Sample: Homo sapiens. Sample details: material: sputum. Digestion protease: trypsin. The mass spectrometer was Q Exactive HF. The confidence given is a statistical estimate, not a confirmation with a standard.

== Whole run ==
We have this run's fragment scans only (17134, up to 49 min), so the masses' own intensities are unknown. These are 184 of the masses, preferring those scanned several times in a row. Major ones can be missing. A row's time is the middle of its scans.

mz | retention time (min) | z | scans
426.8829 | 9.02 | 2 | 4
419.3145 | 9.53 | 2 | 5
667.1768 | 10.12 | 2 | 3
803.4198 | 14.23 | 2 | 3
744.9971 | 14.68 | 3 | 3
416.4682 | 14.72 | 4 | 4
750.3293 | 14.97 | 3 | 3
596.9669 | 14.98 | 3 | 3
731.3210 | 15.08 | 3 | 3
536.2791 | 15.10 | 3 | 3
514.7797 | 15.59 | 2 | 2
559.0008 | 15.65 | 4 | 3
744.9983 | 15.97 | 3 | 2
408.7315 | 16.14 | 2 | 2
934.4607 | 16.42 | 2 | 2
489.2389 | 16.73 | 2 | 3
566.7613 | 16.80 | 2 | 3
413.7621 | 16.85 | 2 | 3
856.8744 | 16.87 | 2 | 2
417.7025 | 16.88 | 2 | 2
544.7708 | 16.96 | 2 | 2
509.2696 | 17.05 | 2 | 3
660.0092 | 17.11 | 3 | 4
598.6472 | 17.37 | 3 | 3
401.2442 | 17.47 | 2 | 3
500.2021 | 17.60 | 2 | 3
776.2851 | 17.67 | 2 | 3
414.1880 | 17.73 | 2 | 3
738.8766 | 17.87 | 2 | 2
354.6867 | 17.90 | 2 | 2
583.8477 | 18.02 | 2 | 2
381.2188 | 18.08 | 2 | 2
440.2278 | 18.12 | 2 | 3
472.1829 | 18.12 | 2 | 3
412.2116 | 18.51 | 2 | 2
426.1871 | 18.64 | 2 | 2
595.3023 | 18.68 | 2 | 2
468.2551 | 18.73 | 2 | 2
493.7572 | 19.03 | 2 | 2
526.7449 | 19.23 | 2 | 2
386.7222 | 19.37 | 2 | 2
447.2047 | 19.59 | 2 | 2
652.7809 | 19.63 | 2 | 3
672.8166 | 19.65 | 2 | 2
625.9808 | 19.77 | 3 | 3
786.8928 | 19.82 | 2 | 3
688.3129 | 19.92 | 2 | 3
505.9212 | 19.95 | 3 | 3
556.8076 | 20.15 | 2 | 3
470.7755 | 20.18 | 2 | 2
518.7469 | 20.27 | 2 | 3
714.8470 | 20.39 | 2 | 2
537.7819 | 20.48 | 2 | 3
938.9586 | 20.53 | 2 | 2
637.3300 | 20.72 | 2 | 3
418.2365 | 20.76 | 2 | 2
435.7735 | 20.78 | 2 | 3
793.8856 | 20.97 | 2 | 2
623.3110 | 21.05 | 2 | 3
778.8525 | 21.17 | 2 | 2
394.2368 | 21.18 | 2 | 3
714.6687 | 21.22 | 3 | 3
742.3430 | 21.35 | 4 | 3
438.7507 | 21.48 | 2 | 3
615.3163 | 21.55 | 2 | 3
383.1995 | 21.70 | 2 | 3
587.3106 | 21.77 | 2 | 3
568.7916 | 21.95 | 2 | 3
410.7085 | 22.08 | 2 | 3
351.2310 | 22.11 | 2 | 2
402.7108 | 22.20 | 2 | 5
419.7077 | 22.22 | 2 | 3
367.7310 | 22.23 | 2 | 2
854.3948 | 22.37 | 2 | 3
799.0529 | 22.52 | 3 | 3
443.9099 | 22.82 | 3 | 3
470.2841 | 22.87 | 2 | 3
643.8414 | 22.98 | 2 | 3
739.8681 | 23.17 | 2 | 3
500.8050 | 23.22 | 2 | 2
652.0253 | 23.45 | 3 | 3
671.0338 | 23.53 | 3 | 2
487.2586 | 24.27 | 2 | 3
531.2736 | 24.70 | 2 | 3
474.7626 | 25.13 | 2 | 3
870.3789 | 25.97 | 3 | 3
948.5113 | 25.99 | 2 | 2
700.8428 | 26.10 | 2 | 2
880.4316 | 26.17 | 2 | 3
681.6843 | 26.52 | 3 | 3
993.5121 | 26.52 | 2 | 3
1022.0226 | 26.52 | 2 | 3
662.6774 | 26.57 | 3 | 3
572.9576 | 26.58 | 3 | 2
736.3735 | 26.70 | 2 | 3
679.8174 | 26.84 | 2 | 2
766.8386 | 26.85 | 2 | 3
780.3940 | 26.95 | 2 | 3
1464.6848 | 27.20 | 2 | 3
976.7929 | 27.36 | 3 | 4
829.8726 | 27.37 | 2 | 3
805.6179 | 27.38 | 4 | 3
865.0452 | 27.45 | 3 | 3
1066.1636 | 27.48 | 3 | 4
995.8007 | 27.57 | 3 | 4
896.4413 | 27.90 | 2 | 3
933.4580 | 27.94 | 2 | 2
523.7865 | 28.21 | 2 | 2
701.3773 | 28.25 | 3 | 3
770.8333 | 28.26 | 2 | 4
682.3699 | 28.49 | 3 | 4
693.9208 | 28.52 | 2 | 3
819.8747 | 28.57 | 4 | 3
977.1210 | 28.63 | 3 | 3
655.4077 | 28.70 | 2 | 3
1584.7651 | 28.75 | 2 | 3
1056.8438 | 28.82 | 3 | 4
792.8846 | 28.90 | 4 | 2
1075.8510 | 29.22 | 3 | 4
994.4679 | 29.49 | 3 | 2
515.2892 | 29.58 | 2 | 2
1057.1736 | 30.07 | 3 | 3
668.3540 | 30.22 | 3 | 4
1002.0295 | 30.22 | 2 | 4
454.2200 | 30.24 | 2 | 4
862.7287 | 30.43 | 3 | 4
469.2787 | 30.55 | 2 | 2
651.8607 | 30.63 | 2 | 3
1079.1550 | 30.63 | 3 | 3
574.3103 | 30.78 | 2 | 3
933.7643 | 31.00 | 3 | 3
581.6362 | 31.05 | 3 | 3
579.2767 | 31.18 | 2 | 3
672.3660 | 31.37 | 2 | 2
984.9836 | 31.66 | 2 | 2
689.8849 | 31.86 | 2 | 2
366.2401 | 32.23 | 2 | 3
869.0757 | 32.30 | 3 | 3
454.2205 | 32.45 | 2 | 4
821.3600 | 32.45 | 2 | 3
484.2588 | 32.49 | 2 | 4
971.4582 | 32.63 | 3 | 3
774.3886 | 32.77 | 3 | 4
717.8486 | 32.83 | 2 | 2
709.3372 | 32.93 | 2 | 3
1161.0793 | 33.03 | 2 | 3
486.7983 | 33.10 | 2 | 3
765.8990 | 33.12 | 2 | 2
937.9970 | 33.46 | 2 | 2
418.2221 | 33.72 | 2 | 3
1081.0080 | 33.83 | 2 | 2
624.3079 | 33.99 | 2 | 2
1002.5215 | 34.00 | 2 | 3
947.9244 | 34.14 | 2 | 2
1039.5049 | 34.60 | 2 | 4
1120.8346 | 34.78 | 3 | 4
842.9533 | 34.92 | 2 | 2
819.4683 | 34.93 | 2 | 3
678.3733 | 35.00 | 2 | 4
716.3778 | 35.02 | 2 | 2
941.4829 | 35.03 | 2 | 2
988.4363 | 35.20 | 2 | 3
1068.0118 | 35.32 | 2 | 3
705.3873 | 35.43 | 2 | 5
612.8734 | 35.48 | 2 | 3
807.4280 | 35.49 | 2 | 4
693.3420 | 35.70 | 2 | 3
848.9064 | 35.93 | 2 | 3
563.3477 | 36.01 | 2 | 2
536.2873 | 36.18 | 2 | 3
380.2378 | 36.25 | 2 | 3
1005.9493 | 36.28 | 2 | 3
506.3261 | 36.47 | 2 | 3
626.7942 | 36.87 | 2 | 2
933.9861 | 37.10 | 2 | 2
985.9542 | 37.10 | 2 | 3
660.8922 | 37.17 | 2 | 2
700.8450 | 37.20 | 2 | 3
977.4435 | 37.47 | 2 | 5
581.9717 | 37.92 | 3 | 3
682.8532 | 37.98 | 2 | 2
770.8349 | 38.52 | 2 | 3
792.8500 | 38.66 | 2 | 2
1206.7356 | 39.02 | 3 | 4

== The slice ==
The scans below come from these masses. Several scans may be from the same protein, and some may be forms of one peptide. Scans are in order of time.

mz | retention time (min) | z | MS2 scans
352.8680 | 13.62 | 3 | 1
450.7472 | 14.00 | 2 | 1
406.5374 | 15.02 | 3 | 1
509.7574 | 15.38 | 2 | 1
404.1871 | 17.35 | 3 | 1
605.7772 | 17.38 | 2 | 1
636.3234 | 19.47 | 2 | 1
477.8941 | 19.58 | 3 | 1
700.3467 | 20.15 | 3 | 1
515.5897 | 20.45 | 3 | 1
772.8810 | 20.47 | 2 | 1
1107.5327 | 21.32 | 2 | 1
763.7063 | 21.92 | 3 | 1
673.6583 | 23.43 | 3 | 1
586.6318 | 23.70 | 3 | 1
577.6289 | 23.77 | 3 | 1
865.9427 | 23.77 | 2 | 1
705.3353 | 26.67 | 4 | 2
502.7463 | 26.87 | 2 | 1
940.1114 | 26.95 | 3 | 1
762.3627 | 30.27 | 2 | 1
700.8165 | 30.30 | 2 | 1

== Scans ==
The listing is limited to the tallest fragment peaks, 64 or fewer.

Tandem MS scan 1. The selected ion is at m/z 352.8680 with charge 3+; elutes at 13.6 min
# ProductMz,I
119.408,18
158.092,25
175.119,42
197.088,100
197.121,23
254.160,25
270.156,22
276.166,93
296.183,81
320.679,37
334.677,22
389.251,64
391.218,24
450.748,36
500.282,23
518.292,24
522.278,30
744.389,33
Sequence: RRPEEITR
P(correct): 99%
Fragment matches:
| m/z | ion |
|---|---|
| 276.166 | y2+ |
| 296.183 | b2-NH3+ |
| 389.251 | y3+ |
| 175.119 | y1+ |
| 450.748 | y7++ |
| 744.389 | y6+ |
| 522.278 | b4-NH3+ |
| 158.092 | y1-NH3+ |
| 254.160 | RP internal |
| 518.292 | y4+ |
| 391.218 | b6++ |
| 197.121 | b3-NH3++ |
| 500.282 | y4-H2O+ |
| 270.156 | b4++ |
| 334.677 | b5++ |

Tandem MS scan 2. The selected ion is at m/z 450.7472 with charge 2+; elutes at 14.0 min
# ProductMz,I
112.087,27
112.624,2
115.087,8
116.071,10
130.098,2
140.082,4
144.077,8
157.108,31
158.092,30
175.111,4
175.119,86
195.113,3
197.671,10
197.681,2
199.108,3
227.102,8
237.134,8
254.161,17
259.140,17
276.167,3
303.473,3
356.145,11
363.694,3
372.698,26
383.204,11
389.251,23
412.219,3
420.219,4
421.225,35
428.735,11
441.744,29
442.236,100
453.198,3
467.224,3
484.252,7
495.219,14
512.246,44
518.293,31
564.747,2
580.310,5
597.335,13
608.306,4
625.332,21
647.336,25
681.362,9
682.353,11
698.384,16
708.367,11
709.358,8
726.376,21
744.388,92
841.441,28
Relative to scan 1, the neutral mass is about 156.10 Da lighter. Recurring here: that scan's y1+, y2+, y3+, y4+ and y6+. Moved by the same mass, divided by the ion's charge: scan 1's y7++ to 372.698 (y6++ here).
Sequence: RPEEITR
P(correct): 99%
Fragment matches:
| m/z | ion |
|---|---|
| 442.236 | precursor-NH3++ |
| 744.388 | y6+ |
| 175.119 | y1+ |
| 512.246 | b4+ |
| 518.293 | y4+ |
| 157.108 | y1-H2O+ |
| 158.092 | y1-NH3+ |
| 441.744 | precursor-H2O++ |
| 112.087 | imm(R-NH3) |
| 372.698 | y6++ |
| 647.336 | y5+ |
| 389.251 | y3+ |
| 625.332 | b5+ |
| 726.376 | b6+ |
| 254.161 | b2+ |
| 259.140 | y2-NH3+ |
| 698.384 | a6+ |
| 495.219 | b4-NH3+ |
| 597.335 | a5+ |
| 383.204 | b3+ |
| 708.367 | b6-H2O+ |
| 356.145 | PEE internal |
| 237.134 | b2-NH3+ |
| 709.358 | b6-NH3+ |
| 227.102 | PE internal |
| 484.252 | a4+ |
| 608.306 | b5-NH3+ |
| 276.167 | y2+ |
| 199.108 | PE-CO internal |
| 363.694 | b6++ |

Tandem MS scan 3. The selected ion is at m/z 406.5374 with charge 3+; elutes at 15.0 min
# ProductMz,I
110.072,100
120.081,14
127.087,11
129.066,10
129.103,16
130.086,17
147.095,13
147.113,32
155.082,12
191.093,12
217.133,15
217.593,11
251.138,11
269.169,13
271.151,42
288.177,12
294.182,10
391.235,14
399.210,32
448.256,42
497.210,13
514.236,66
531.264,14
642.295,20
Sequence: RNQDQQGPFK
P(correct): 99%
Fragment matches:
| m/z | ion |
|---|---|
| 514.236 | b4+ |
| 271.151 | b2+ |
| 448.256 | y4+ |
| 399.210 | b3+ |
| 147.113 | y1+ |
| 642.295 | b5+ |
| 130.086 | y1-NH3+ |
| 129.103 | y1-H2O+ |
| 120.081 | imm(F) |
| 391.235 | y3+ |
| 497.210 | b4-NH3+ |
| 155.082 | GP internal |
| 127.087 | GP-CO internal |
| 294.182 | y2+ |

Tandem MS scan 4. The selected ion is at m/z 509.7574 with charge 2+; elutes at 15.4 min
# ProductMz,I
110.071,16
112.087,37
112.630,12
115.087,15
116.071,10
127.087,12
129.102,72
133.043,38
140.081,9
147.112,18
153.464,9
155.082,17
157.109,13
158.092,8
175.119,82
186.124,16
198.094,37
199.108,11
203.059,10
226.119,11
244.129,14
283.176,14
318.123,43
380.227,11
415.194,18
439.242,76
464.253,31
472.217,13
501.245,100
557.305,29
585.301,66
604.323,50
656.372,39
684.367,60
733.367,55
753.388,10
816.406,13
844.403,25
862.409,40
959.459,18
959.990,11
Sequence: REEGLVC(cam)R
P(correct): 99%
Fragment matches:
| m/z | ion |
|---|---|
| 501.245 | precursor-NH3++ |
| 175.119 | y1+ |
| 585.301 | b5+ |
| 684.367 | b6+ |
| 733.367 | y6+ |
| 604.323 | y5+ |
| 318.123 | y2-NH3+ |
| 862.409 | y7+ |
| 656.372 | a6+ |
| 133.043 | imm(C(cam)) |
| 112.087 | imm(R-NH3) |
| 557.305 | a5+ |
| 844.403 | b7+ |
| 415.194 | b3+ |
| 472.217 | b4+ |
| 816.406 | a7+ |
| 157.109 | y1-H2O+ |
| 158.092 | y1-NH3+ |

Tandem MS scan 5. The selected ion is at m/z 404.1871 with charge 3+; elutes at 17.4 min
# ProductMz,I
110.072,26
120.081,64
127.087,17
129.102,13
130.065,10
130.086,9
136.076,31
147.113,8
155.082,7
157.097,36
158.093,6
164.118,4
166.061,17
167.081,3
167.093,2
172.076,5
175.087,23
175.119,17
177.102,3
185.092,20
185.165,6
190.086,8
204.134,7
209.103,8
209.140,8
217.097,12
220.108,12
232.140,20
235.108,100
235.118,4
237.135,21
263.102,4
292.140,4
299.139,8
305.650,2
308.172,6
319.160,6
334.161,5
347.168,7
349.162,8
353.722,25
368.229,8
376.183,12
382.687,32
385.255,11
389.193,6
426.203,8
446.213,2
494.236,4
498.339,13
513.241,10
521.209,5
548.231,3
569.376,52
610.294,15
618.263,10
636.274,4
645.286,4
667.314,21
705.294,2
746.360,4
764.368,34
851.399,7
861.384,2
Sequence: DFPSPGPHGGDK
P(correct): 99%
Fragment matches:
| m/z | ion |
|---|---|
| 235.108 | a2+ |
| 120.081 | imm(F) |
| 157.097 | PS-CO internal |
| 764.368 | y8+ |
| 382.687 | y8++ |
| 110.072 | imm(H) |
| 667.314 | y7+ |
| 185.092 | PS internal |
| 127.087 | PG-CO internal |
| 610.294 | y6+ |
| 129.102 | y1-H2O+ |
| 376.183 | y4+ |
| 513.241 | y5+ |
| 130.086 | y1-NH3+ |
| 426.203 | y9++ |
| 349.162 | GPHG internal |
| 147.113 | y1+ |
| 155.082 | PG internal |
| 851.399 | y9+ |
| 319.160 | y3+ |
| 389.193 | PGPH internal |
| 334.161 | y7++ |
| 263.102 | b2+ |
| 292.140 | GPH internal |
| 235.118 | PH internal |
| 746.360 | y8-H2O+ |
| 167.081 | PS-H2O internal |
| 446.213 | PGPHG internal |
| 305.650 | y6++ |

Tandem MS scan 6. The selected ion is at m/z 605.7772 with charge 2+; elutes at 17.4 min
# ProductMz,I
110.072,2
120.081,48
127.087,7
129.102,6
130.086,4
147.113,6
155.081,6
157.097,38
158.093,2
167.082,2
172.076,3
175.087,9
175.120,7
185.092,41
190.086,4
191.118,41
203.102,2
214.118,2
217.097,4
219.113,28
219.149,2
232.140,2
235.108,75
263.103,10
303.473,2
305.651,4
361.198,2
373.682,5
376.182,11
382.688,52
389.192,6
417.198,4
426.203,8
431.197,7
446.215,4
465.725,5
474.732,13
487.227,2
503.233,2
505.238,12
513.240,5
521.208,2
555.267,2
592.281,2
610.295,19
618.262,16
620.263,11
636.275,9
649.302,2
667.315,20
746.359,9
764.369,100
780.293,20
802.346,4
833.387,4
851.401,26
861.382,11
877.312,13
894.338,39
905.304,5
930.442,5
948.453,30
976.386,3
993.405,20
The same neutral mass as scan 5, in a different charge state and at about the same time. Recurring here: scan 5's y5+, y6+, y6++, y7+, y8+, y8++, y9+ and y9++.
Sequence: DFPSPGPHGGDK
P(correct): 99%
Fragment matches:
| m/z | ion |
|---|---|
| 764.369 | y8+ |
| 235.108 | a2+ |
| 382.688 | y8++ |
| 120.081 | imm(F) |
| 185.092 | PS internal |
| 157.097 | PS-CO internal |
| 948.453 | y10+ |
| 851.401 | y9+ |
| 667.315 | y7+ |
| 610.295 | y6+ |
| 474.732 | y10++ |
| 376.182 | y4+ |
| 263.103 | b2+ |
| 746.359 | y8-H2O+ |
| 426.203 | y9++ |
| 127.087 | PG-CO internal |
| 129.102 | y1-H2O+ |
| 147.113 | y1+ |
| 389.192 | PGPH internal |
| 155.081 | PG internal |
| 373.682 | y8-H2O++ |
| 930.442 | y10-H2O+ |
| 513.240 | y5+ |
| 465.725 | y10-H2O++ |
| 833.387 | y9-H2O+ |
| 417.198 | y9-H2O++ |
| 305.651 | y6++ |
| 130.086 | y1-NH3+ |
| 446.215 | PGPHG internal |
| 592.281 | y6-H2O+ |
| 167.082 | PS-H2O internal |
| 503.233 | PGPHGG internal |
| 649.302 | y7-H2O+ |
| 110.072 | imm(H) |

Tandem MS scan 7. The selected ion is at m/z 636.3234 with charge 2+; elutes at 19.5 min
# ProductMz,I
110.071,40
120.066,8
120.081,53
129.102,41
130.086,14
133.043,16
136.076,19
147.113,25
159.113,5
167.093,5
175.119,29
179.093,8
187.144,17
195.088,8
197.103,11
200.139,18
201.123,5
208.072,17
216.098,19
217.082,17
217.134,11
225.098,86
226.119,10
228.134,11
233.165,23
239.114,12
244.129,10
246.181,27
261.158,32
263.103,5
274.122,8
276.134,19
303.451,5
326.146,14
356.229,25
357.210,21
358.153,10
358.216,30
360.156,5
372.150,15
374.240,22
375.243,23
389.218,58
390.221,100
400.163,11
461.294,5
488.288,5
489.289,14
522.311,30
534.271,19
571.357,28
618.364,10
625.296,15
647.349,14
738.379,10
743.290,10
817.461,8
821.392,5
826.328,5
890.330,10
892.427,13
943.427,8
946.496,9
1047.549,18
Sequence: SHTEGLIC(cam)LNK
P(correct): 99%
Fragment matches:
| m/z | ion |
|---|---|
| 225.098 | b2+ |
| 129.102 | y1-H2O+ |
| 110.071 | imm(H) |
| 261.158 | y2+ |
| 147.113 | y1+ |
| 356.229 | y3-H2O+ |
| 374.240 | y3+ |
| 357.210 | y3-NH3+ |
| 534.271 | y4+ |
| 1047.549 | y9+ |
| 133.043 | imm(C(cam)) |
| 625.296 | b6+ |
| 326.146 | b3+ |
| 647.349 | y5+ |
| 130.086 | y1-NH3+ |
| 197.103 | a2+ |
| 244.129 | y2-NH3+ |
| 738.379 | b7+ |
| 946.496 | y8+ |
| 817.461 | y7+ |

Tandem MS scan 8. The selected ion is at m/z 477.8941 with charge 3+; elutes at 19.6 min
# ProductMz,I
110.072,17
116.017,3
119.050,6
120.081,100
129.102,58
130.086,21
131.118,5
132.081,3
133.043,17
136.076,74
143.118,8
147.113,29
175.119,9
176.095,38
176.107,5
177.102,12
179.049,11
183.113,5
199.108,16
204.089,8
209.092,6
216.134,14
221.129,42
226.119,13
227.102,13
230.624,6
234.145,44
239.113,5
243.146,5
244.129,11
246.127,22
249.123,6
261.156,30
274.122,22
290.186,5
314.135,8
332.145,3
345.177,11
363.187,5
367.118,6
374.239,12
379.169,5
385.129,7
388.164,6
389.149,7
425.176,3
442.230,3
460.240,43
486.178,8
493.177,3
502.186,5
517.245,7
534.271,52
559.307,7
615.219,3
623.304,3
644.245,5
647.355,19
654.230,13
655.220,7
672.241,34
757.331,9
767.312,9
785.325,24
Relative to scan 7, the neutral mass is about 160.03 Da heavier. The peaks in common include that scan's y1+, y2+, y3+, y4+ and y5+. Moved by the same mass: scan 7's b2+ to 385.129 (b3+ here), b3+ to 486.178 (b4+ here), b6+ to 785.325 (b7+ here).
Sequence: C(cam)SHTEGLIC(cam)LNK
P(correct): 99%
Fragment matches:
| m/z | ion |
|---|---|
| 129.102 | y1-H2O+ |
| 534.271 | y4+ |
| 672.241 | b6+ |
| 261.156 | y2+ |
| 147.113 | y1+ |
| 785.325 | b7+ |
| 130.086 | y1-NH3+ |
| 647.355 | y5+ |
| 110.072 | imm(H) |
| 133.043 | a1+ |
| 654.230 | b6-H2O+ |
| 374.239 | y3+ |
| 244.129 | y2-NH3+ |
| 767.312 | b7-H2O+ |
| 757.331 | a7+ |
| 486.178 | b4+ |
| 385.129 | b3+ |
| 517.245 | y4-NH3+ |
| 367.118 | b3-H2O+ |
| 388.164 | C(cam)LN internal |
| 243.146 | y2-H2O+ |
| 644.245 | a6+ |
| 615.219 | b5+ |
| 425.176 | HTEG internal |

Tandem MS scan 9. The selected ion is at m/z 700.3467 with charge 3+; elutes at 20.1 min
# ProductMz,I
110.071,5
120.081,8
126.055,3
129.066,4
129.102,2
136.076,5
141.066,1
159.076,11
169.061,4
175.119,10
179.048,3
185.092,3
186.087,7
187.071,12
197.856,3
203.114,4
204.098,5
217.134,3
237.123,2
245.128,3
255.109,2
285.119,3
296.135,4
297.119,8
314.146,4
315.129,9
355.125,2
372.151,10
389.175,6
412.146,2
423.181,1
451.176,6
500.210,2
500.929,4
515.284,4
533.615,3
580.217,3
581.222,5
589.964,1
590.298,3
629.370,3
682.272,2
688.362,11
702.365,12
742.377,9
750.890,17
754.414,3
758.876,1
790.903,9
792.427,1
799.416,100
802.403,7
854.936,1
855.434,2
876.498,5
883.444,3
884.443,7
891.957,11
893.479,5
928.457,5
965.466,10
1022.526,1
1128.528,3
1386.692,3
Sequence: FPSPGPHGGDKETYNNIIR
P(correct): 90%
Fragment matches:
| m/z | ion |
|---|---|
| 175.119 | y1+ |
| 120.081 | imm(F) |
| 884.443 | y16++ |
| 110.071 | imm(H) |
| 136.076 | imm(Y) |
| 893.479 | y7+ |
| 314.146 | b3-H2O+ |
| 629.370 | y5+ |
| 217.134 | a2+ |
| 245.128 | b2+ |
| 590.298 | y16+++ 13C |
| 792.427 | y6+ |
| 589.964 | y16+++ |
| 1022.526 | y8+ |
| 758.876 | y13++ |

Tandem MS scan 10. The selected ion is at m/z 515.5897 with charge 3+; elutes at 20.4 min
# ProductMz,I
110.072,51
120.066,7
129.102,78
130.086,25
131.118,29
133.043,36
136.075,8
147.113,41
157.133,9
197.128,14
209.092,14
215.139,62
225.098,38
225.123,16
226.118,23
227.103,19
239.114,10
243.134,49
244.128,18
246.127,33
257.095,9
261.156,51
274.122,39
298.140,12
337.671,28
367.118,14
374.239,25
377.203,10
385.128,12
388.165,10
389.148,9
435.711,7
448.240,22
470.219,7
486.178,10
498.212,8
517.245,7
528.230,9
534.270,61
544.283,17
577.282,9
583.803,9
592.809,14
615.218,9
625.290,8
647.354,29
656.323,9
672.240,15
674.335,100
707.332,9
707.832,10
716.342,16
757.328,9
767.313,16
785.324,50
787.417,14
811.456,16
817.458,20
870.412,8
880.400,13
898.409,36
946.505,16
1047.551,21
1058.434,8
Relative to scan 8, the neutral mass is about 113.09 Da heavier. Shared peaks include scan 8's y1+, y2+, y3+, y4+ and y5+. Moved by the same mass: scan 8's b3+ to 498.212 (b4+ here), b6+ to 785.324 (b7+ here), b7+ to 898.409 (b8+ here).
Sequence: IC(cam)SHTEGLIC(cam)LNK
P(correct): 99%
Fragment matches:
| m/z | ion |
|---|---|
| 129.102 | y1-H2O+ |
| 534.270 | y4+ |
| 110.072 | imm(H) |
| 261.156 | y2+ |
| 785.324 | b7+ |
| 147.113 | y1+ |
| 274.122 | b2+ |
| 225.098 | SH internal |
| 133.043 | imm(C(cam)) |
| 898.409 | b8+ |
| 246.127 | a2+ |
| 647.354 | y5+ |
| 374.239 | y3+ |
| 130.086 | y1-NH3+ |
| 1047.551 | y9+ |
| 817.458 | y7+ |
| 244.128 | y2-NH3+ |
| 946.505 | y8+ |
| 716.342 | y12++ |
| 767.313 | b7-H2O+ |
| 592.809 | y10++ |
| 367.118 | C(cam)SH-H2O internal |
| 880.400 | b8-H2O+ |
| 385.128 | C(cam)SH internal |
| 239.114 | HT internal |
| 707.832 | y12-NH3++ |
| 388.165 | C(cam)LN internal |
| 486.178 | C(cam)SHT internal |
| 757.328 | a7+ |
| 583.803 | y10-H2O++ |
| 707.332 | y12-H2O++ |
| 498.212 | b4+ |
| 870.412 | a8+ |
| 517.245 | y4-NH3+ |
| 470.219 | a4+ |

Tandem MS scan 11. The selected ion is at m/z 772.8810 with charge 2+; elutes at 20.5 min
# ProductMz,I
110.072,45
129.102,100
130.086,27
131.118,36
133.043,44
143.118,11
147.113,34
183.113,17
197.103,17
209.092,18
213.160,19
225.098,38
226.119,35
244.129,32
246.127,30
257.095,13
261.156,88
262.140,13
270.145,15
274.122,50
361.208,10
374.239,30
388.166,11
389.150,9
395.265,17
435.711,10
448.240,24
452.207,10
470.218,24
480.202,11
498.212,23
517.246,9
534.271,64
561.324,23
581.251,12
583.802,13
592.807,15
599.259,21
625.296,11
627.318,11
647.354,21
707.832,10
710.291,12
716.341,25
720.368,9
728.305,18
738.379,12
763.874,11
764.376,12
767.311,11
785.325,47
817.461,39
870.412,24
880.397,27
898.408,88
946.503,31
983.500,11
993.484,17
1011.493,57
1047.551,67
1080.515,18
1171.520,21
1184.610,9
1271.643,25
Same neutral mass as scan 10, in a different charge state and at about the same time. Recurring here: that scan's y3+, y4+, y5+, y7+, y8+, y9+, y10++ and y12++.
Sequence: IC(cam)SHTEGLIC(cam)LNK
P(correct): 99%
Fragment matches:
| m/z | ion |
|---|---|
| 129.102 | y1-H2O+ |
| 261.156 | y2+ |
| 898.408 | b8+ |
| 1047.551 | y9+ |
| 534.271 | y4+ |
| 1011.493 | b9+ |
| 274.122 | b2+ |
| 785.325 | b7+ |
| 110.072 | imm(H) |
| 133.043 | imm(C(cam)) |
| 817.461 | y7+ |
| 225.098 | SH internal |
| 147.113 | y1+ |
| 244.129 | y2-NH3+ |
| 946.503 | y8+ |
| 246.127 | a2+ |
| 374.239 | y3+ |
| 130.086 | y1-NH3+ |
| 880.397 | b8-H2O+ |
| 1271.643 | y11+ |
| 716.341 | y12++ |
| 870.412 | a8+ |
| 470.218 | a4+ |
| 498.212 | b4+ |
| 1171.520 | b10+ |
| 599.259 | b5+ |
| 647.354 | y5+ |
| 728.305 | b6+ |
| 197.103 | SH-CO internal |
| 993.484 | b9-H2O+ |
| 592.807 | y10++ |
| 583.802 | y10-H2O++ |
| 710.291 | b6-H2O+ |
| 764.376 | precursor-H2O++ 13C |
| 581.251 | b5-H2O+ |
| 767.311 | b7-H2O+ |
| 480.202 | b4-H2O+ |
| 763.874 | precursor-H2O++ |
| 983.500 | a9+ |
| 627.318 | y11-H2O++ |
| 388.166 | C(cam)LN internal |
| 707.832 | y12-NH3++ |
| 1184.610 | y10+ |
| 517.246 | y4-NH3+ |

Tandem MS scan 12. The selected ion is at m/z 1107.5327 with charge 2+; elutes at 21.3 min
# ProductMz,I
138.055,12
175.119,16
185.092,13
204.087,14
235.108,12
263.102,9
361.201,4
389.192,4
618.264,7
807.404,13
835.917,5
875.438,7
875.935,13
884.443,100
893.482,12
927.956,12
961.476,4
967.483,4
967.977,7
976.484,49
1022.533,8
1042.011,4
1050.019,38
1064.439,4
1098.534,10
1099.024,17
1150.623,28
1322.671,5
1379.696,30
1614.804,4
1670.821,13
Compared with scan 9, this peptide measures about 115.03 Da heavier. Shared peaks include that scan's y1+, y7+, y8+ and y16++.
Sequence: DFPSPGPHGGDKETYNNIIR
P(correct): 99%
Fragment matches:
| m/z | ion |
|---|---|
| 884.443 | y16++ |
| 976.484 | y18++ |
| 1050.019 | y19++ |
| 1379.696 | y12+ |
| 1150.623 | y9+ |
| 1099.024 | precursor-NH3++ |
| 175.119 | y1+ |
| 185.092 | PS internal |
| 875.935 | y16-NH3++ |
| 807.404 | y14++ |
| 1670.821 | y15+ |
| 927.956 | y17++ |
| 893.482 | y7+ |
| 235.108 | a2+ |
| 1098.534 | precursor-H2O++ |
| 263.102 | b2+ |
| 1022.533 | y8+ |
| 875.438 | y16-H2O++ |
| 967.977 | y18-NH3++ |
| 835.917 | y15++ |
| 1322.671 | y11+ |
| 389.192 | PGPH internal |
| 967.483 | y18-H2O++ |
| 1064.439 | b11+ |

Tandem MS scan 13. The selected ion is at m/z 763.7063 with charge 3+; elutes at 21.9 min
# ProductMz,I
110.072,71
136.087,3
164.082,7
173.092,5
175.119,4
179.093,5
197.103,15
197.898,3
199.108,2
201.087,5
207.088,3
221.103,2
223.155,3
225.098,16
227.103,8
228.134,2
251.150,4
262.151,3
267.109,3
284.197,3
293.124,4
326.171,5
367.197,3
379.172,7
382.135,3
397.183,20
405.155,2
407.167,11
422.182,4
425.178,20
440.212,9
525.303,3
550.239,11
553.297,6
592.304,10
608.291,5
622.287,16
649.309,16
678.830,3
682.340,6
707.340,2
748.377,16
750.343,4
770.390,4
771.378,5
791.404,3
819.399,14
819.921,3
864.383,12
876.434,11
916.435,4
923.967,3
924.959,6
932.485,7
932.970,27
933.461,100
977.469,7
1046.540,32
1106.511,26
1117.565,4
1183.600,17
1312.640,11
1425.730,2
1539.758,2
Sequence: AESHPEVNIEHLGQVVQC(cam)SR
P(correct): 99%
Fragment matches:
| m/z | ion |
|---|---|
| 933.461 | y8+ |
| 110.072 | imm(H) |
| 1046.540 | y9+ |
| 932.970 | y16++ |
| 1106.511 | b10+ |
| 425.178 | b4+ |
| 397.183 | a4+ |
| 1183.600 | y10+ |
| 622.287 | b11++ |
| 649.309 | y5+ |
| 748.377 | y6+ |
| 225.098 | SH internal |
| 197.103 | SH-CO internal |
| 864.383 | b8+ |
| 1312.640 | y11+ |
| 876.434 | y7+ |
| 550.239 | y4+ |
| 407.167 | b4-H2O+ |
| 592.304 | y10++ |
| 440.212 | PEVN internal |
| 227.103 | PE internal |
| 977.469 | b9+ |
| 553.297 | PEVNI internal |
| 682.340 | PEVNIE internal |
| 326.171 | PEV internal |
| 173.092 | a2+ |
| 771.378 | b14++ |
| 201.087 | b2+ |
| 916.435 | y8-NH3+ |
| 750.343 | b7+ |
| 770.390 | y13++ |
| 422.182 | y3+ |
| 175.119 | y1+ |
| 251.150 | HL internal |
| 262.151 | y2+ |
| 267.109 | y4-NH3++ |
| 819.921 | y14++ |
| 923.967 | y16-H2O++ |
| 207.088 | SH-H2O internal |
| 223.155 | HL-CO internal |
| 678.830 | b12++ |
| 1425.730 | y12+ |
| 405.155 | y3-NH3+ |
| 1539.758 | y13+ |
| 707.340 | b13++ |
| 199.108 | PE-CO internal |
| 228.134 | NI internal |

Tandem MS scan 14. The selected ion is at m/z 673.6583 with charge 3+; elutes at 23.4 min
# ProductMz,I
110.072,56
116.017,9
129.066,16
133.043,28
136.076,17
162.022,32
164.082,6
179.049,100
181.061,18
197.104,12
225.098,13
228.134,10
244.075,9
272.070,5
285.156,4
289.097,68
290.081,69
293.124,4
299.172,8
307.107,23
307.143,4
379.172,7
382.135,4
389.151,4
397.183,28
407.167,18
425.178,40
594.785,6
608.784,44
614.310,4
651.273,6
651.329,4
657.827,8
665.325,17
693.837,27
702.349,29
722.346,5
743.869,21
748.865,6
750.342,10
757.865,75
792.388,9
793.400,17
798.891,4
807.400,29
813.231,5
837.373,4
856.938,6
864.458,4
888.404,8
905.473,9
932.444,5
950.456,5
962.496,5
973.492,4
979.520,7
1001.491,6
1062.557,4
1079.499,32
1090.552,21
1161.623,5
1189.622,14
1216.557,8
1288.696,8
Sequence: AESHPEVSIEHLGQVVQC(cam)
P(correct): 99%
Fragment matches:
| m/z | ion |
|---|---|
| 179.049 | y1+ |
| 757.865 | b14++ |
| 290.081 | y2-NH3+ |
| 289.097 | y2-H2O+ |
| 110.072 | imm(H) |
| 608.784 | b11++ |
| 425.178 | b4+ |
| 1079.499 | b10+ |
| 807.400 | b15++ |
| 133.043 | imm(C(cam)) |
| 397.183 | a4+ |
| 693.837 | b13++ |
| 307.107 | y2+ |
| 407.167 | b4-H2O+ |
| 665.325 | b12++ |
| 225.098 | SH internal |
| 197.104 | SH-CO internal |
| 228.134 | QV internal |
| 750.342 | b7+ |
| 299.172 | LGQ internal |
| 1216.557 | b11+ |
| 651.273 | b6+ |
| 856.938 | b16++ |
| 748.865 | b14-H2O++ |
| 932.444 | b9-H2O+ |
| 950.456 | b9+ |
| 722.346 | a7+ |
| 837.373 | b8+ |
| 285.156 | GQV internal |
| 798.891 | b15-NH3++ |
| 389.151 | y3-NH3+ |

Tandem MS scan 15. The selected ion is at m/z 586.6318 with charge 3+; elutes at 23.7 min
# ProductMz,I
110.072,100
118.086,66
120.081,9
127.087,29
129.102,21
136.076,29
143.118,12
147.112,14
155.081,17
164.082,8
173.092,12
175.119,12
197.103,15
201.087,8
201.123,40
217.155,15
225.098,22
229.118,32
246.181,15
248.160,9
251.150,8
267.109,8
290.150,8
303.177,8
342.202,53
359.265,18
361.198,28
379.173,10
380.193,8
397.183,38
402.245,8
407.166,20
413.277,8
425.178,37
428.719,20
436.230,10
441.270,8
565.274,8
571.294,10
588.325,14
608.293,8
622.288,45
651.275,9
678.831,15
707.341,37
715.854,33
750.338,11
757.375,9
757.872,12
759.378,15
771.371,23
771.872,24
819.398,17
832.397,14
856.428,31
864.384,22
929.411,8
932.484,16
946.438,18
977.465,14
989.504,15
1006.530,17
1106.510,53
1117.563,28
Against scan 13, this peptide measures about 531.22 Da lighter. The peaks in common include scan 13's b7+, b8+, b9+, b10+, b11++, b12++, b13++ and b14++. Shifted by that mass: scan 13's y5+ to 118.086 (y1+ here), y6+ to 217.155 (y2+ here).
Sequence: AESHPEVNIEHLGQVV
P(correct): 99%
Fragment matches:
| m/z | ion |
|---|---|
| 110.072 | imm(H) |
| 118.086 | y1+ |
| 1106.510 | b10+ |
| 622.288 | b11++ |
| 397.183 | a4+ |
| 707.341 | b13++ |
| 425.178 | b4+ |
| 771.872 | b14++ 13C |
| 771.371 | b14++ |
| 864.384 | b8+ |
| 407.166 | b4-H2O+ |
| 678.831 | b12++ |
| 217.155 | y2+ |
| 977.465 | b9+ |
| 173.092 | a2+ |
| 750.338 | b7+ |
| 436.230 | HLGQ internal |
| 651.275 | b6+ |
| 201.087 | b2+ |
| 380.193 | IEH internal |

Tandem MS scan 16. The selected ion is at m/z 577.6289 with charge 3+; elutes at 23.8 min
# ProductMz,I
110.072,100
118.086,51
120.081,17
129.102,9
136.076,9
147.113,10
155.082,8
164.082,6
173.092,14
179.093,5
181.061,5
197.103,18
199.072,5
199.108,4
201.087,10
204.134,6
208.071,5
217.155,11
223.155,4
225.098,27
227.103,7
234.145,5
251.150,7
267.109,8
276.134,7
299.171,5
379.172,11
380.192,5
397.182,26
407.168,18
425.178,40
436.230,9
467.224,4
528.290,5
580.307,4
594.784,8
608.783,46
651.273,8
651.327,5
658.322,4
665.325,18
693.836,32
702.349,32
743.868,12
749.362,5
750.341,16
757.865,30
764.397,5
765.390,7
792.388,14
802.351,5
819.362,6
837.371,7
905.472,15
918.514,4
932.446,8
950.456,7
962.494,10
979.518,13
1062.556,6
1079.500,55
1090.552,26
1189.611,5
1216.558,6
Relative to scan 14, this peptide measures about 288.09 Da lighter. The peaks in common include that scan's b8+, b9+, b10+, b11+, b11++, b12++, b13++ and b14++.
Sequence: AESHPEVSIEHLGQVV
P(correct): 99%
Fragment matches:
| m/z | ion |
|---|---|
| 110.072 | imm(H) |
| 1079.500 | b10+ |
| 118.086 | y1+ |
| 608.783 | b11++ |
| 425.178 | b4+ |
| 693.836 | b13++ |
| 757.865 | b14++ |
| 225.098 | SH internal |
| 397.182 | a4+ |
| 407.168 | b4-H2O+ |
| 665.325 | b12++ |
| 197.103 | SH-CO internal |
| 750.341 | b7+ |
| 173.092 | a2+ |
| 217.155 | y2+ |
| 201.087 | b2+ |
| 436.230 | HLGQ internal |
| 267.109 | EH internal |
| 651.273 | b6+ |
| 932.446 | b9-H2O+ |
| 837.371 | b8+ |
| 251.150 | HL internal |
| 950.456 | b9+ |
| 227.103 | PE internal |
| 819.362 | b8-H2O+ |
| 1216.558 | b11+ |
| 380.192 | IEH internal |
| 299.171 | LGQ internal |
| 764.397 | y7-NH3+ |
| 199.108 | PE-CO internal |
| 223.155 | HL-CO internal |
| 467.224 | SIEH internal |

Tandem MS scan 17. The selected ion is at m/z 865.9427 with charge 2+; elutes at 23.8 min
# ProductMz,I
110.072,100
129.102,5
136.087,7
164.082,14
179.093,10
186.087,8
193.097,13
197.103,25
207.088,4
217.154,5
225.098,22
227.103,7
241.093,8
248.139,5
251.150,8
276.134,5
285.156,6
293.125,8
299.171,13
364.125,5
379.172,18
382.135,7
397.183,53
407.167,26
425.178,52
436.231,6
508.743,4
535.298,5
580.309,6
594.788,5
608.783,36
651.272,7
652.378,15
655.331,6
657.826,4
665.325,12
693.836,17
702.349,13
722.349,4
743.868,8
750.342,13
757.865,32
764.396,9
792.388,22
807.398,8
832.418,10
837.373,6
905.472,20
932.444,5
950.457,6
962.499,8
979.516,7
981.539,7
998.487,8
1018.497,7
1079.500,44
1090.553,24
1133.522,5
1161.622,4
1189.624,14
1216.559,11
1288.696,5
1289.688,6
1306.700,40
Same neutral mass as scan 16, in a different charge state and at about the same time. The peaks in common include scan 16's b9+, b10+, b11+, b11++, b12++, b13++, b14++ and y2+.
Sequence: AESHPEVSIEHLGQVV
P(correct): 90%
Fragment matches:
| m/z | ion |
|---|---|
| 110.072 | imm(H) |
| 397.183 | a4+ |
| 425.178 | b4+ |
| 1079.500 | b10+ |
| 1306.700 | y12+ |
| 608.783 | b11++ |
| 757.865 | b14++ |
| 407.167 | b4-H2O+ |
| 197.103 | SH-CO internal |
| 225.098 | SH internal |
| 693.836 | b13++ |
| 652.378 | y6+ |
| 750.342 | b7+ |
| 299.171 | LGQ internal |
| 665.325 | b12++ |
| 1216.559 | b11+ |
| 764.396 | y7-NH3+ |
| 807.398 | b15++ |
| 251.150 | HL internal |
| 186.087 | GQ internal |
| 651.272 | b6+ |
| 981.539 | y9+ |
| 227.103 | PE internal |
| 950.457 | b9+ |
| 837.373 | b8+ |
| 655.331 | PEVSIE internal |
| 436.231 | HLGQ internal |
| 285.156 | GQV internal |
| 1288.696 | y12-H2O+ |
| 932.444 | b9-H2O+ |
| 217.154 | y2+ |
| 722.349 | a7+ |
| 207.088 | SH-H2O internal |

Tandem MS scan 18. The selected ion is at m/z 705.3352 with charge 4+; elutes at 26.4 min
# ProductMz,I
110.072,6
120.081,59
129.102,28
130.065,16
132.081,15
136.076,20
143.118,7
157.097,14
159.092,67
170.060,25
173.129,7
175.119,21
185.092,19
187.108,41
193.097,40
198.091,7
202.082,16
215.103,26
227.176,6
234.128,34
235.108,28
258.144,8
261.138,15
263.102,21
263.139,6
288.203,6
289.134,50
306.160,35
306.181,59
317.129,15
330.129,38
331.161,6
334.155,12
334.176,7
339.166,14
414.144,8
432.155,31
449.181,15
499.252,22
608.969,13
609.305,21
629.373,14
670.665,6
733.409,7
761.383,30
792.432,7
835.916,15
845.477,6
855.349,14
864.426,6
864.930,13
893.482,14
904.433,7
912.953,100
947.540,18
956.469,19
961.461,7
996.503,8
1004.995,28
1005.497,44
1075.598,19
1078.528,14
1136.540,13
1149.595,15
Sequence: WFDVDFPSPGPH(cam)GGDKETYNNIIR
P(correct): 50%
Other possibilities: WFDVDFPSPGPHGGDKE(cam)TYNNIIR 10%; WFDVDFPSPGPHGGD(cam)KETYNNIIR 10%
Fragment matches, assuming the first:
| m/z | ion |
|---|---|
| 912.953 | y16++ |
| 159.092 | imm(W) |
| 120.081 | imm(F) |
| 1005.497 | y8-NH3+ |
| 330.129 | DVD internal |
| 306.160 | a2+ |
| 1004.995 | y18++ |
| 175.119 | y1+ |
| 609.305 | y16+++ 13C |
| 136.076 | imm(Y) |
| 956.469 | y17++ |
| 449.181 | b3+ |
| 835.916 | y14++ |
| 893.482 | y7+ |
| 339.166 | PSPG internal |
| 1078.528 | y19++ |
| 629.373 | y5+ |
| 608.969 | y16+++ |
| 864.930 | y15++ 13C |
| 334.155 | b2+ |
| 904.433 | y16-NH3++ |
| 792.432 | y6+ |
| 864.426 | y15++ |
| 110.072 | imm(H) |
| 288.203 | y2+ |

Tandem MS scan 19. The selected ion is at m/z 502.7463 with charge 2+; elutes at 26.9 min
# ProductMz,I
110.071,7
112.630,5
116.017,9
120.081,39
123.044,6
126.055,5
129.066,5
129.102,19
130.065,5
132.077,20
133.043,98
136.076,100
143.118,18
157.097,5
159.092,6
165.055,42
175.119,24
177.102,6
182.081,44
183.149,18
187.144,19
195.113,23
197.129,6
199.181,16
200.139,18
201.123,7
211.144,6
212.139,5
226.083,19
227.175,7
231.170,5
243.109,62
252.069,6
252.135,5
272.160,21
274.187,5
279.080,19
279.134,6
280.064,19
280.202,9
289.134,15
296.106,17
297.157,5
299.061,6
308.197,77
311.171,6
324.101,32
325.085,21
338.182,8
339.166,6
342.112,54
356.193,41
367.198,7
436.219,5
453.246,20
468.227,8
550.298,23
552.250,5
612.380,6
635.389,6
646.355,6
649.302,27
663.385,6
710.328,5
Sequence: NQLPPIC(cam)Y
P(correct): 99%
Fragment matches:
| m/z | ion |
|---|---|
| 136.076 | imm(Y) |
| 133.043 | imm(C(cam)) |
| 308.197 | LPP internal |
| 243.109 | b2+ |
| 342.112 | y2+ |
| 182.081 | y1+ |
| 356.193 | b3+ |
| 324.101 | y2-H2O+ |
| 649.302 | y5+ |
| 550.298 | b5+ |
| 453.246 | b4+ |
| 226.083 | b2-NH3+ |
| 468.227 | PPIC(cam) internal |
| 338.182 | b3-H2O+ |
| 635.389 | a6+ |
| 663.385 | b6+ |
| 339.166 | b3-NH3+ |
| 646.355 | b6-NH3+ |
| 436.219 | b4-NH3+ |
| 552.250 | y4+ |

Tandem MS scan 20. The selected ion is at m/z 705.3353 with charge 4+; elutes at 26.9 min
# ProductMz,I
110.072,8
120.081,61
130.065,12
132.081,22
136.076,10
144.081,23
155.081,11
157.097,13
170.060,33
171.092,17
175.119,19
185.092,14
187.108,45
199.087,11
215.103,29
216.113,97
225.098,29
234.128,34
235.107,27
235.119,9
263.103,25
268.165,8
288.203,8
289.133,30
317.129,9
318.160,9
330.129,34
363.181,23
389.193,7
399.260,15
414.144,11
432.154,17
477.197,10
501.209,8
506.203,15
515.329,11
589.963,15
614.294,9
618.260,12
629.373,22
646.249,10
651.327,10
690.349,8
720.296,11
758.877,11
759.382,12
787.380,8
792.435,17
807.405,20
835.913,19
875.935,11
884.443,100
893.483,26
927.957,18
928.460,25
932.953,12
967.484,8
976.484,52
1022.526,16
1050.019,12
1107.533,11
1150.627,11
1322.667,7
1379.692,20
Sequence: WFD(cam)VDFPSPGPHGGDKETYNNIIR
P(correct): 45%
Other possibilities: (cam)-WFDVDFPSPGPHGGDKETYNNIIR 20%
Fragment matches, assuming the first:
| m/z | ion |
|---|---|
| 884.443 | y16++ |
| 120.081 | imm(F) |
| 976.484 | y18++ |
| 187.108 | VD-CO internal |
| 215.103 | VD internal |
| 235.107 | DF-CO internal |
| 893.483 | y7+ |
| 263.103 | DF internal |
| 928.460 | y17++ 13C |
| 629.373 | y5+ |
| 1379.692 | y12+ |
| 807.405 | y14++ |
| 175.119 | y1+ |
| 835.913 | y15++ |
| 927.957 | y17++ |
| 792.435 | y6+ |
| 1022.526 | y8+ |
| 506.203 | b3+ |
| 589.963 | y16+++ |
| 185.092 | PS internal |
| 157.097 | PS-CO internal |
| 759.382 | y13++ 13C |
| 1050.019 | y19++ |
| 1150.627 | y9+ |
| 1107.533 | y20++ |
| 515.329 | y4+ |
| 155.081 | PG internal |
| 720.296 | b5+ |
| 758.877 | y13++ |
| 875.935 | y16-NH3++ |
| 136.076 | imm(Y) |
| 651.327 | y18+++ |
| 235.119 | PH internal |
| 690.349 | y12++ |
| 967.484 | y18-H2O++ |
| 288.203 | y2+ |
| 110.072 | imm(H) |
| 389.193 | PGPH internal |
| 1322.667 | y11+ |

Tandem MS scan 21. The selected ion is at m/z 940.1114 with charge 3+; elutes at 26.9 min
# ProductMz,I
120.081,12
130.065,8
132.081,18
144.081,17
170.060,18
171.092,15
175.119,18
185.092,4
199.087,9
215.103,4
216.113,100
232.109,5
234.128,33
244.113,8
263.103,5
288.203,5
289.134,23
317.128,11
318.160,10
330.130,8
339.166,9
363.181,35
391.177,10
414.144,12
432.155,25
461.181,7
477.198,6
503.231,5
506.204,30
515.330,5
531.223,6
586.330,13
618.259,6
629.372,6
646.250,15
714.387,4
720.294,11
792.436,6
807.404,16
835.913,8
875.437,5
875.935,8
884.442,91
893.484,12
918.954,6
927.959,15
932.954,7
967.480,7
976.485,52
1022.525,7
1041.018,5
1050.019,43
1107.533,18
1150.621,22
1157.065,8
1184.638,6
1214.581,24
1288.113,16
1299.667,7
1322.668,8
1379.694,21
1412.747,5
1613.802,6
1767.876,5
Against scan 12, the neutral mass is about 604.26 Da heavier. Shared peaks include that scan's y11+, y12+, y14++, y15++, y16++, y17++, y18++ and y19++.
Sequence: (cam)-WFDVDFPSPGPHGGDKETYNNIIR
P(correct): 80%
Fragment matches:
| m/z | ion |
|---|---|
| 216.113 | a1+ |
| 884.442 | y16++ |
| 976.485 | y18++ |
| 1050.019 | y19++ |
| 363.181 | a2+ |
| 506.204 | b3+ |
| 1214.581 | y22++ |
| 1150.621 | y9+ |
| 1379.694 | y12+ |
| 175.119 | y1+ |
| 1107.533 | y20++ |
| 807.404 | y14++ |
| 1288.113 | y23++ |
| 927.959 | y17++ |
| 120.081 | imm(F) |
| 893.484 | y7+ |
| 720.294 | b5+ |
| 391.177 | b2+ |
| 339.166 | PSPG internal |
| 1322.668 | y11+ |
| 875.935 | y16-NH3++ |
| 1157.065 | y21++ |
| 835.913 | y15++ |
| 330.130 | DVD internal |
| 1022.525 | y8+ |
| 967.480 | y18-H2O++ |
| 629.372 | y5+ |
| 792.436 | y6+ |
| 1613.802 | y14+ |
| 918.954 | y17-H2O++ |
| 477.198 | FDVD internal |
| 1041.018 | y19-H2O++ |
| 1767.876 | y16+ |
| 875.437 | y16-H2O++ |
| 515.330 | y4+ |
| 263.103 | FD internal |
| 288.203 | y2+ |
| 215.103 | DV internal |
| 185.092 | PS internal |

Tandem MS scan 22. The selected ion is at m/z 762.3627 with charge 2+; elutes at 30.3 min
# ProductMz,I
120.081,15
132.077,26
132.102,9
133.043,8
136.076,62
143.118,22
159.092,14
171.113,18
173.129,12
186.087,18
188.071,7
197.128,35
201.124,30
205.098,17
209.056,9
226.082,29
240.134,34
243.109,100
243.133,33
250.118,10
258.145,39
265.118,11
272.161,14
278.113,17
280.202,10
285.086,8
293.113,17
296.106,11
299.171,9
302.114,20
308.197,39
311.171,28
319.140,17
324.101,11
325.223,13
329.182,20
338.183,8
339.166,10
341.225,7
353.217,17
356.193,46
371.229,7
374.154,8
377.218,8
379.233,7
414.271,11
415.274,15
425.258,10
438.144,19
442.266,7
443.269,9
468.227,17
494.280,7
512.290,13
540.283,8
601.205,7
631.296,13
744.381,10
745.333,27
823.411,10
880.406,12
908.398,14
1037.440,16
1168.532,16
Relative to scan 19, this peptide measures about 519.23 Da heavier. The peaks in common include scan 19's b2+ and b3+. Shifted by that mass: that scan's y5+ to 1168.532 (y9+ here).
Sequence: NQLPPIC(cam)YNYEI
P(correct): 75%
Fragment matches:
| m/z | ion |
|---|---|
| 243.109 | b2+ |
| 136.076 | imm(Y) |
| 356.193 | b3+ |
| 308.197 | LPP internal |
| 243.133 | y2-H2O+ |
| 226.082 | b2-NH3+ |
| 745.333 | PPIC(cam)YN internal |
| 438.144 | C(cam)YN internal |
| 468.227 | PPIC(cam) internal |
| 1168.532 | y9+ |
| 339.166 | b3-NH3+ |
| 823.411 | b7+ |
| 132.102 | y1+ |
| 133.043 | imm(C(cam)) |
| 338.183 | b3-H2O+ |
| 601.205 | C(cam)YNY internal |

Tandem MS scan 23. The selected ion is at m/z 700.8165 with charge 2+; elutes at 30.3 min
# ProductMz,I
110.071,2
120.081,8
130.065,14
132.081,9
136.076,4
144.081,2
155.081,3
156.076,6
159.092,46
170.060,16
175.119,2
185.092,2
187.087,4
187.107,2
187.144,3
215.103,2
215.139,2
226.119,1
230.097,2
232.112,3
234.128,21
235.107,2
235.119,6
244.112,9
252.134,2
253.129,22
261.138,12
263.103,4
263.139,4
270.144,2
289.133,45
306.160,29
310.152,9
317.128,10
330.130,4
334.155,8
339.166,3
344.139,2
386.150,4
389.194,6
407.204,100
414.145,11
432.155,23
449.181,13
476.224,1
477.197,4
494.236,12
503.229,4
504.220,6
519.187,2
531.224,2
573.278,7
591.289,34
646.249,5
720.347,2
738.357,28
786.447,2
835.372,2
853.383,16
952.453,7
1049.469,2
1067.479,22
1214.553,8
Sequence: WFDVDFPSPGPH
P(correct): 99%
Fragment matches:
| m/z | ion |
|---|---|
| 407.204 | y4+ |
| 159.092 | imm(W) |
| 591.289 | y6+ |
| 306.160 | a2+ |
| 738.357 | y7+ |
| 1067.479 | y10+ |
| 253.129 | y2+ |
| 853.383 | y8+ |
| 449.181 | b3+ |
| 494.236 | y5+ |
| 310.152 | y3+ |
| 120.081 | imm(F) |
| 334.155 | b2+ |
| 1214.553 | y11+ |
| 573.278 | y6-H2O+ |
| 952.453 | y9+ |
| 235.119 | y2-H2O+ |
| 389.194 | y4-H2O+ |
| 156.076 | y1+ |
| 477.197 | FDVD internal |
| 330.130 | DVD internal |
| 263.103 | FD internal |
| 339.166 | PSPG internal |
| 155.081 | PG internal |
| 215.103 | DV internal |
| 110.071 | imm(H) |
| 720.347 | y7-H2O+ |
| 1049.469 | y10-H2O+ |
| 252.134 | PGP internal |
| 187.107 | DV-CO internal |
| 235.107 | FD-CO internal |
| 835.372 | y8-H2O+ |
| 185.092 | PS internal |
| 476.224 | y5-H2O+ |

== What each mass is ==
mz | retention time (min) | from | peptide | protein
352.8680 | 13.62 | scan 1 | RRPEEITR | MUC5AC
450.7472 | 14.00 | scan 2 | RPEEITR | MUC5AC
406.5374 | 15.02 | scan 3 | RNQDQQGPFK | MUC5AC
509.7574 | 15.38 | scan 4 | REEGLVC(cam)R | MUC5AC
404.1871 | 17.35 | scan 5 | DFPSPGPHGGDK | MUC5AC
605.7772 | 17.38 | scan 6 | DFPSPGPHGGDK | MUC5AC
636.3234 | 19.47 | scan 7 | SHTEGLIC(cam)LNK | MUC5AC
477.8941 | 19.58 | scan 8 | C(cam)SHTEGLIC(cam)LNK | MUC5AC
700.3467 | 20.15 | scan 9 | FPSPGPHGGDKETYNNIIR | MUC5AC
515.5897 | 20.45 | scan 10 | IC(cam)SHTEGLIC(cam)LNK | MUC5AC
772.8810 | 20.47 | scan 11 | IC(cam)SHTEGLIC(cam)LNK | MUC5AC
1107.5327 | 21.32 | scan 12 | DFPSPGPHGGDKETYNNIIR | MUC5AC
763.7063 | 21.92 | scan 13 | AESHPEVNIEHLGQVVQC(cam)SR | MUC5AC
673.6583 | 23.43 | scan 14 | AESHPEVSIEHLGQVVQC(cam) | MUC5AC
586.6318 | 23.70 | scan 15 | AESHPEVNIEHLGQVV | MUC5AC
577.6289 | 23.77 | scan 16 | AESHPEVSIEHLGQVV | MUC5AC
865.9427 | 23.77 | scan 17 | AESHPEVSIEHLGQVV | MUC5AC
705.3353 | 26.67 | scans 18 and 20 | WFDVDFPSPGPH(cam)GGDKETYNNIIR (only a guess) | MUC5AC, if the peptide is right
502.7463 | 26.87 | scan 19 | NQLPPIC(cam)Y | MUC5AC
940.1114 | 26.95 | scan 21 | (cam)-WFDVDFPSPGPHGGDKETYNNIIR (uncertain) | MUC5AC, if the peptide is right
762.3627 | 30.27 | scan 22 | NQLPPIC(cam)YNYEI (uncertain) | MUC5AC, if the peptide is right
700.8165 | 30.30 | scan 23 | WFDVDFPSPGPH | MUC5AC

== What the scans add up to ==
- Scans 1, 2, 3, 4, 5, 6, 7, 8, 9, 10, 11, 12, 13, 14, 15, 16, 17, 19 and 23: 16 peptides of Mucin-5AC (MUC5AC, P98088). These scans cover residues 1642-1662, 1752-1775, 1782-1789, 1813-1829, 3273-3290 and 4678-4697 of its 5654 residues. Scans 18, 20, 21 and 22 may belong here too.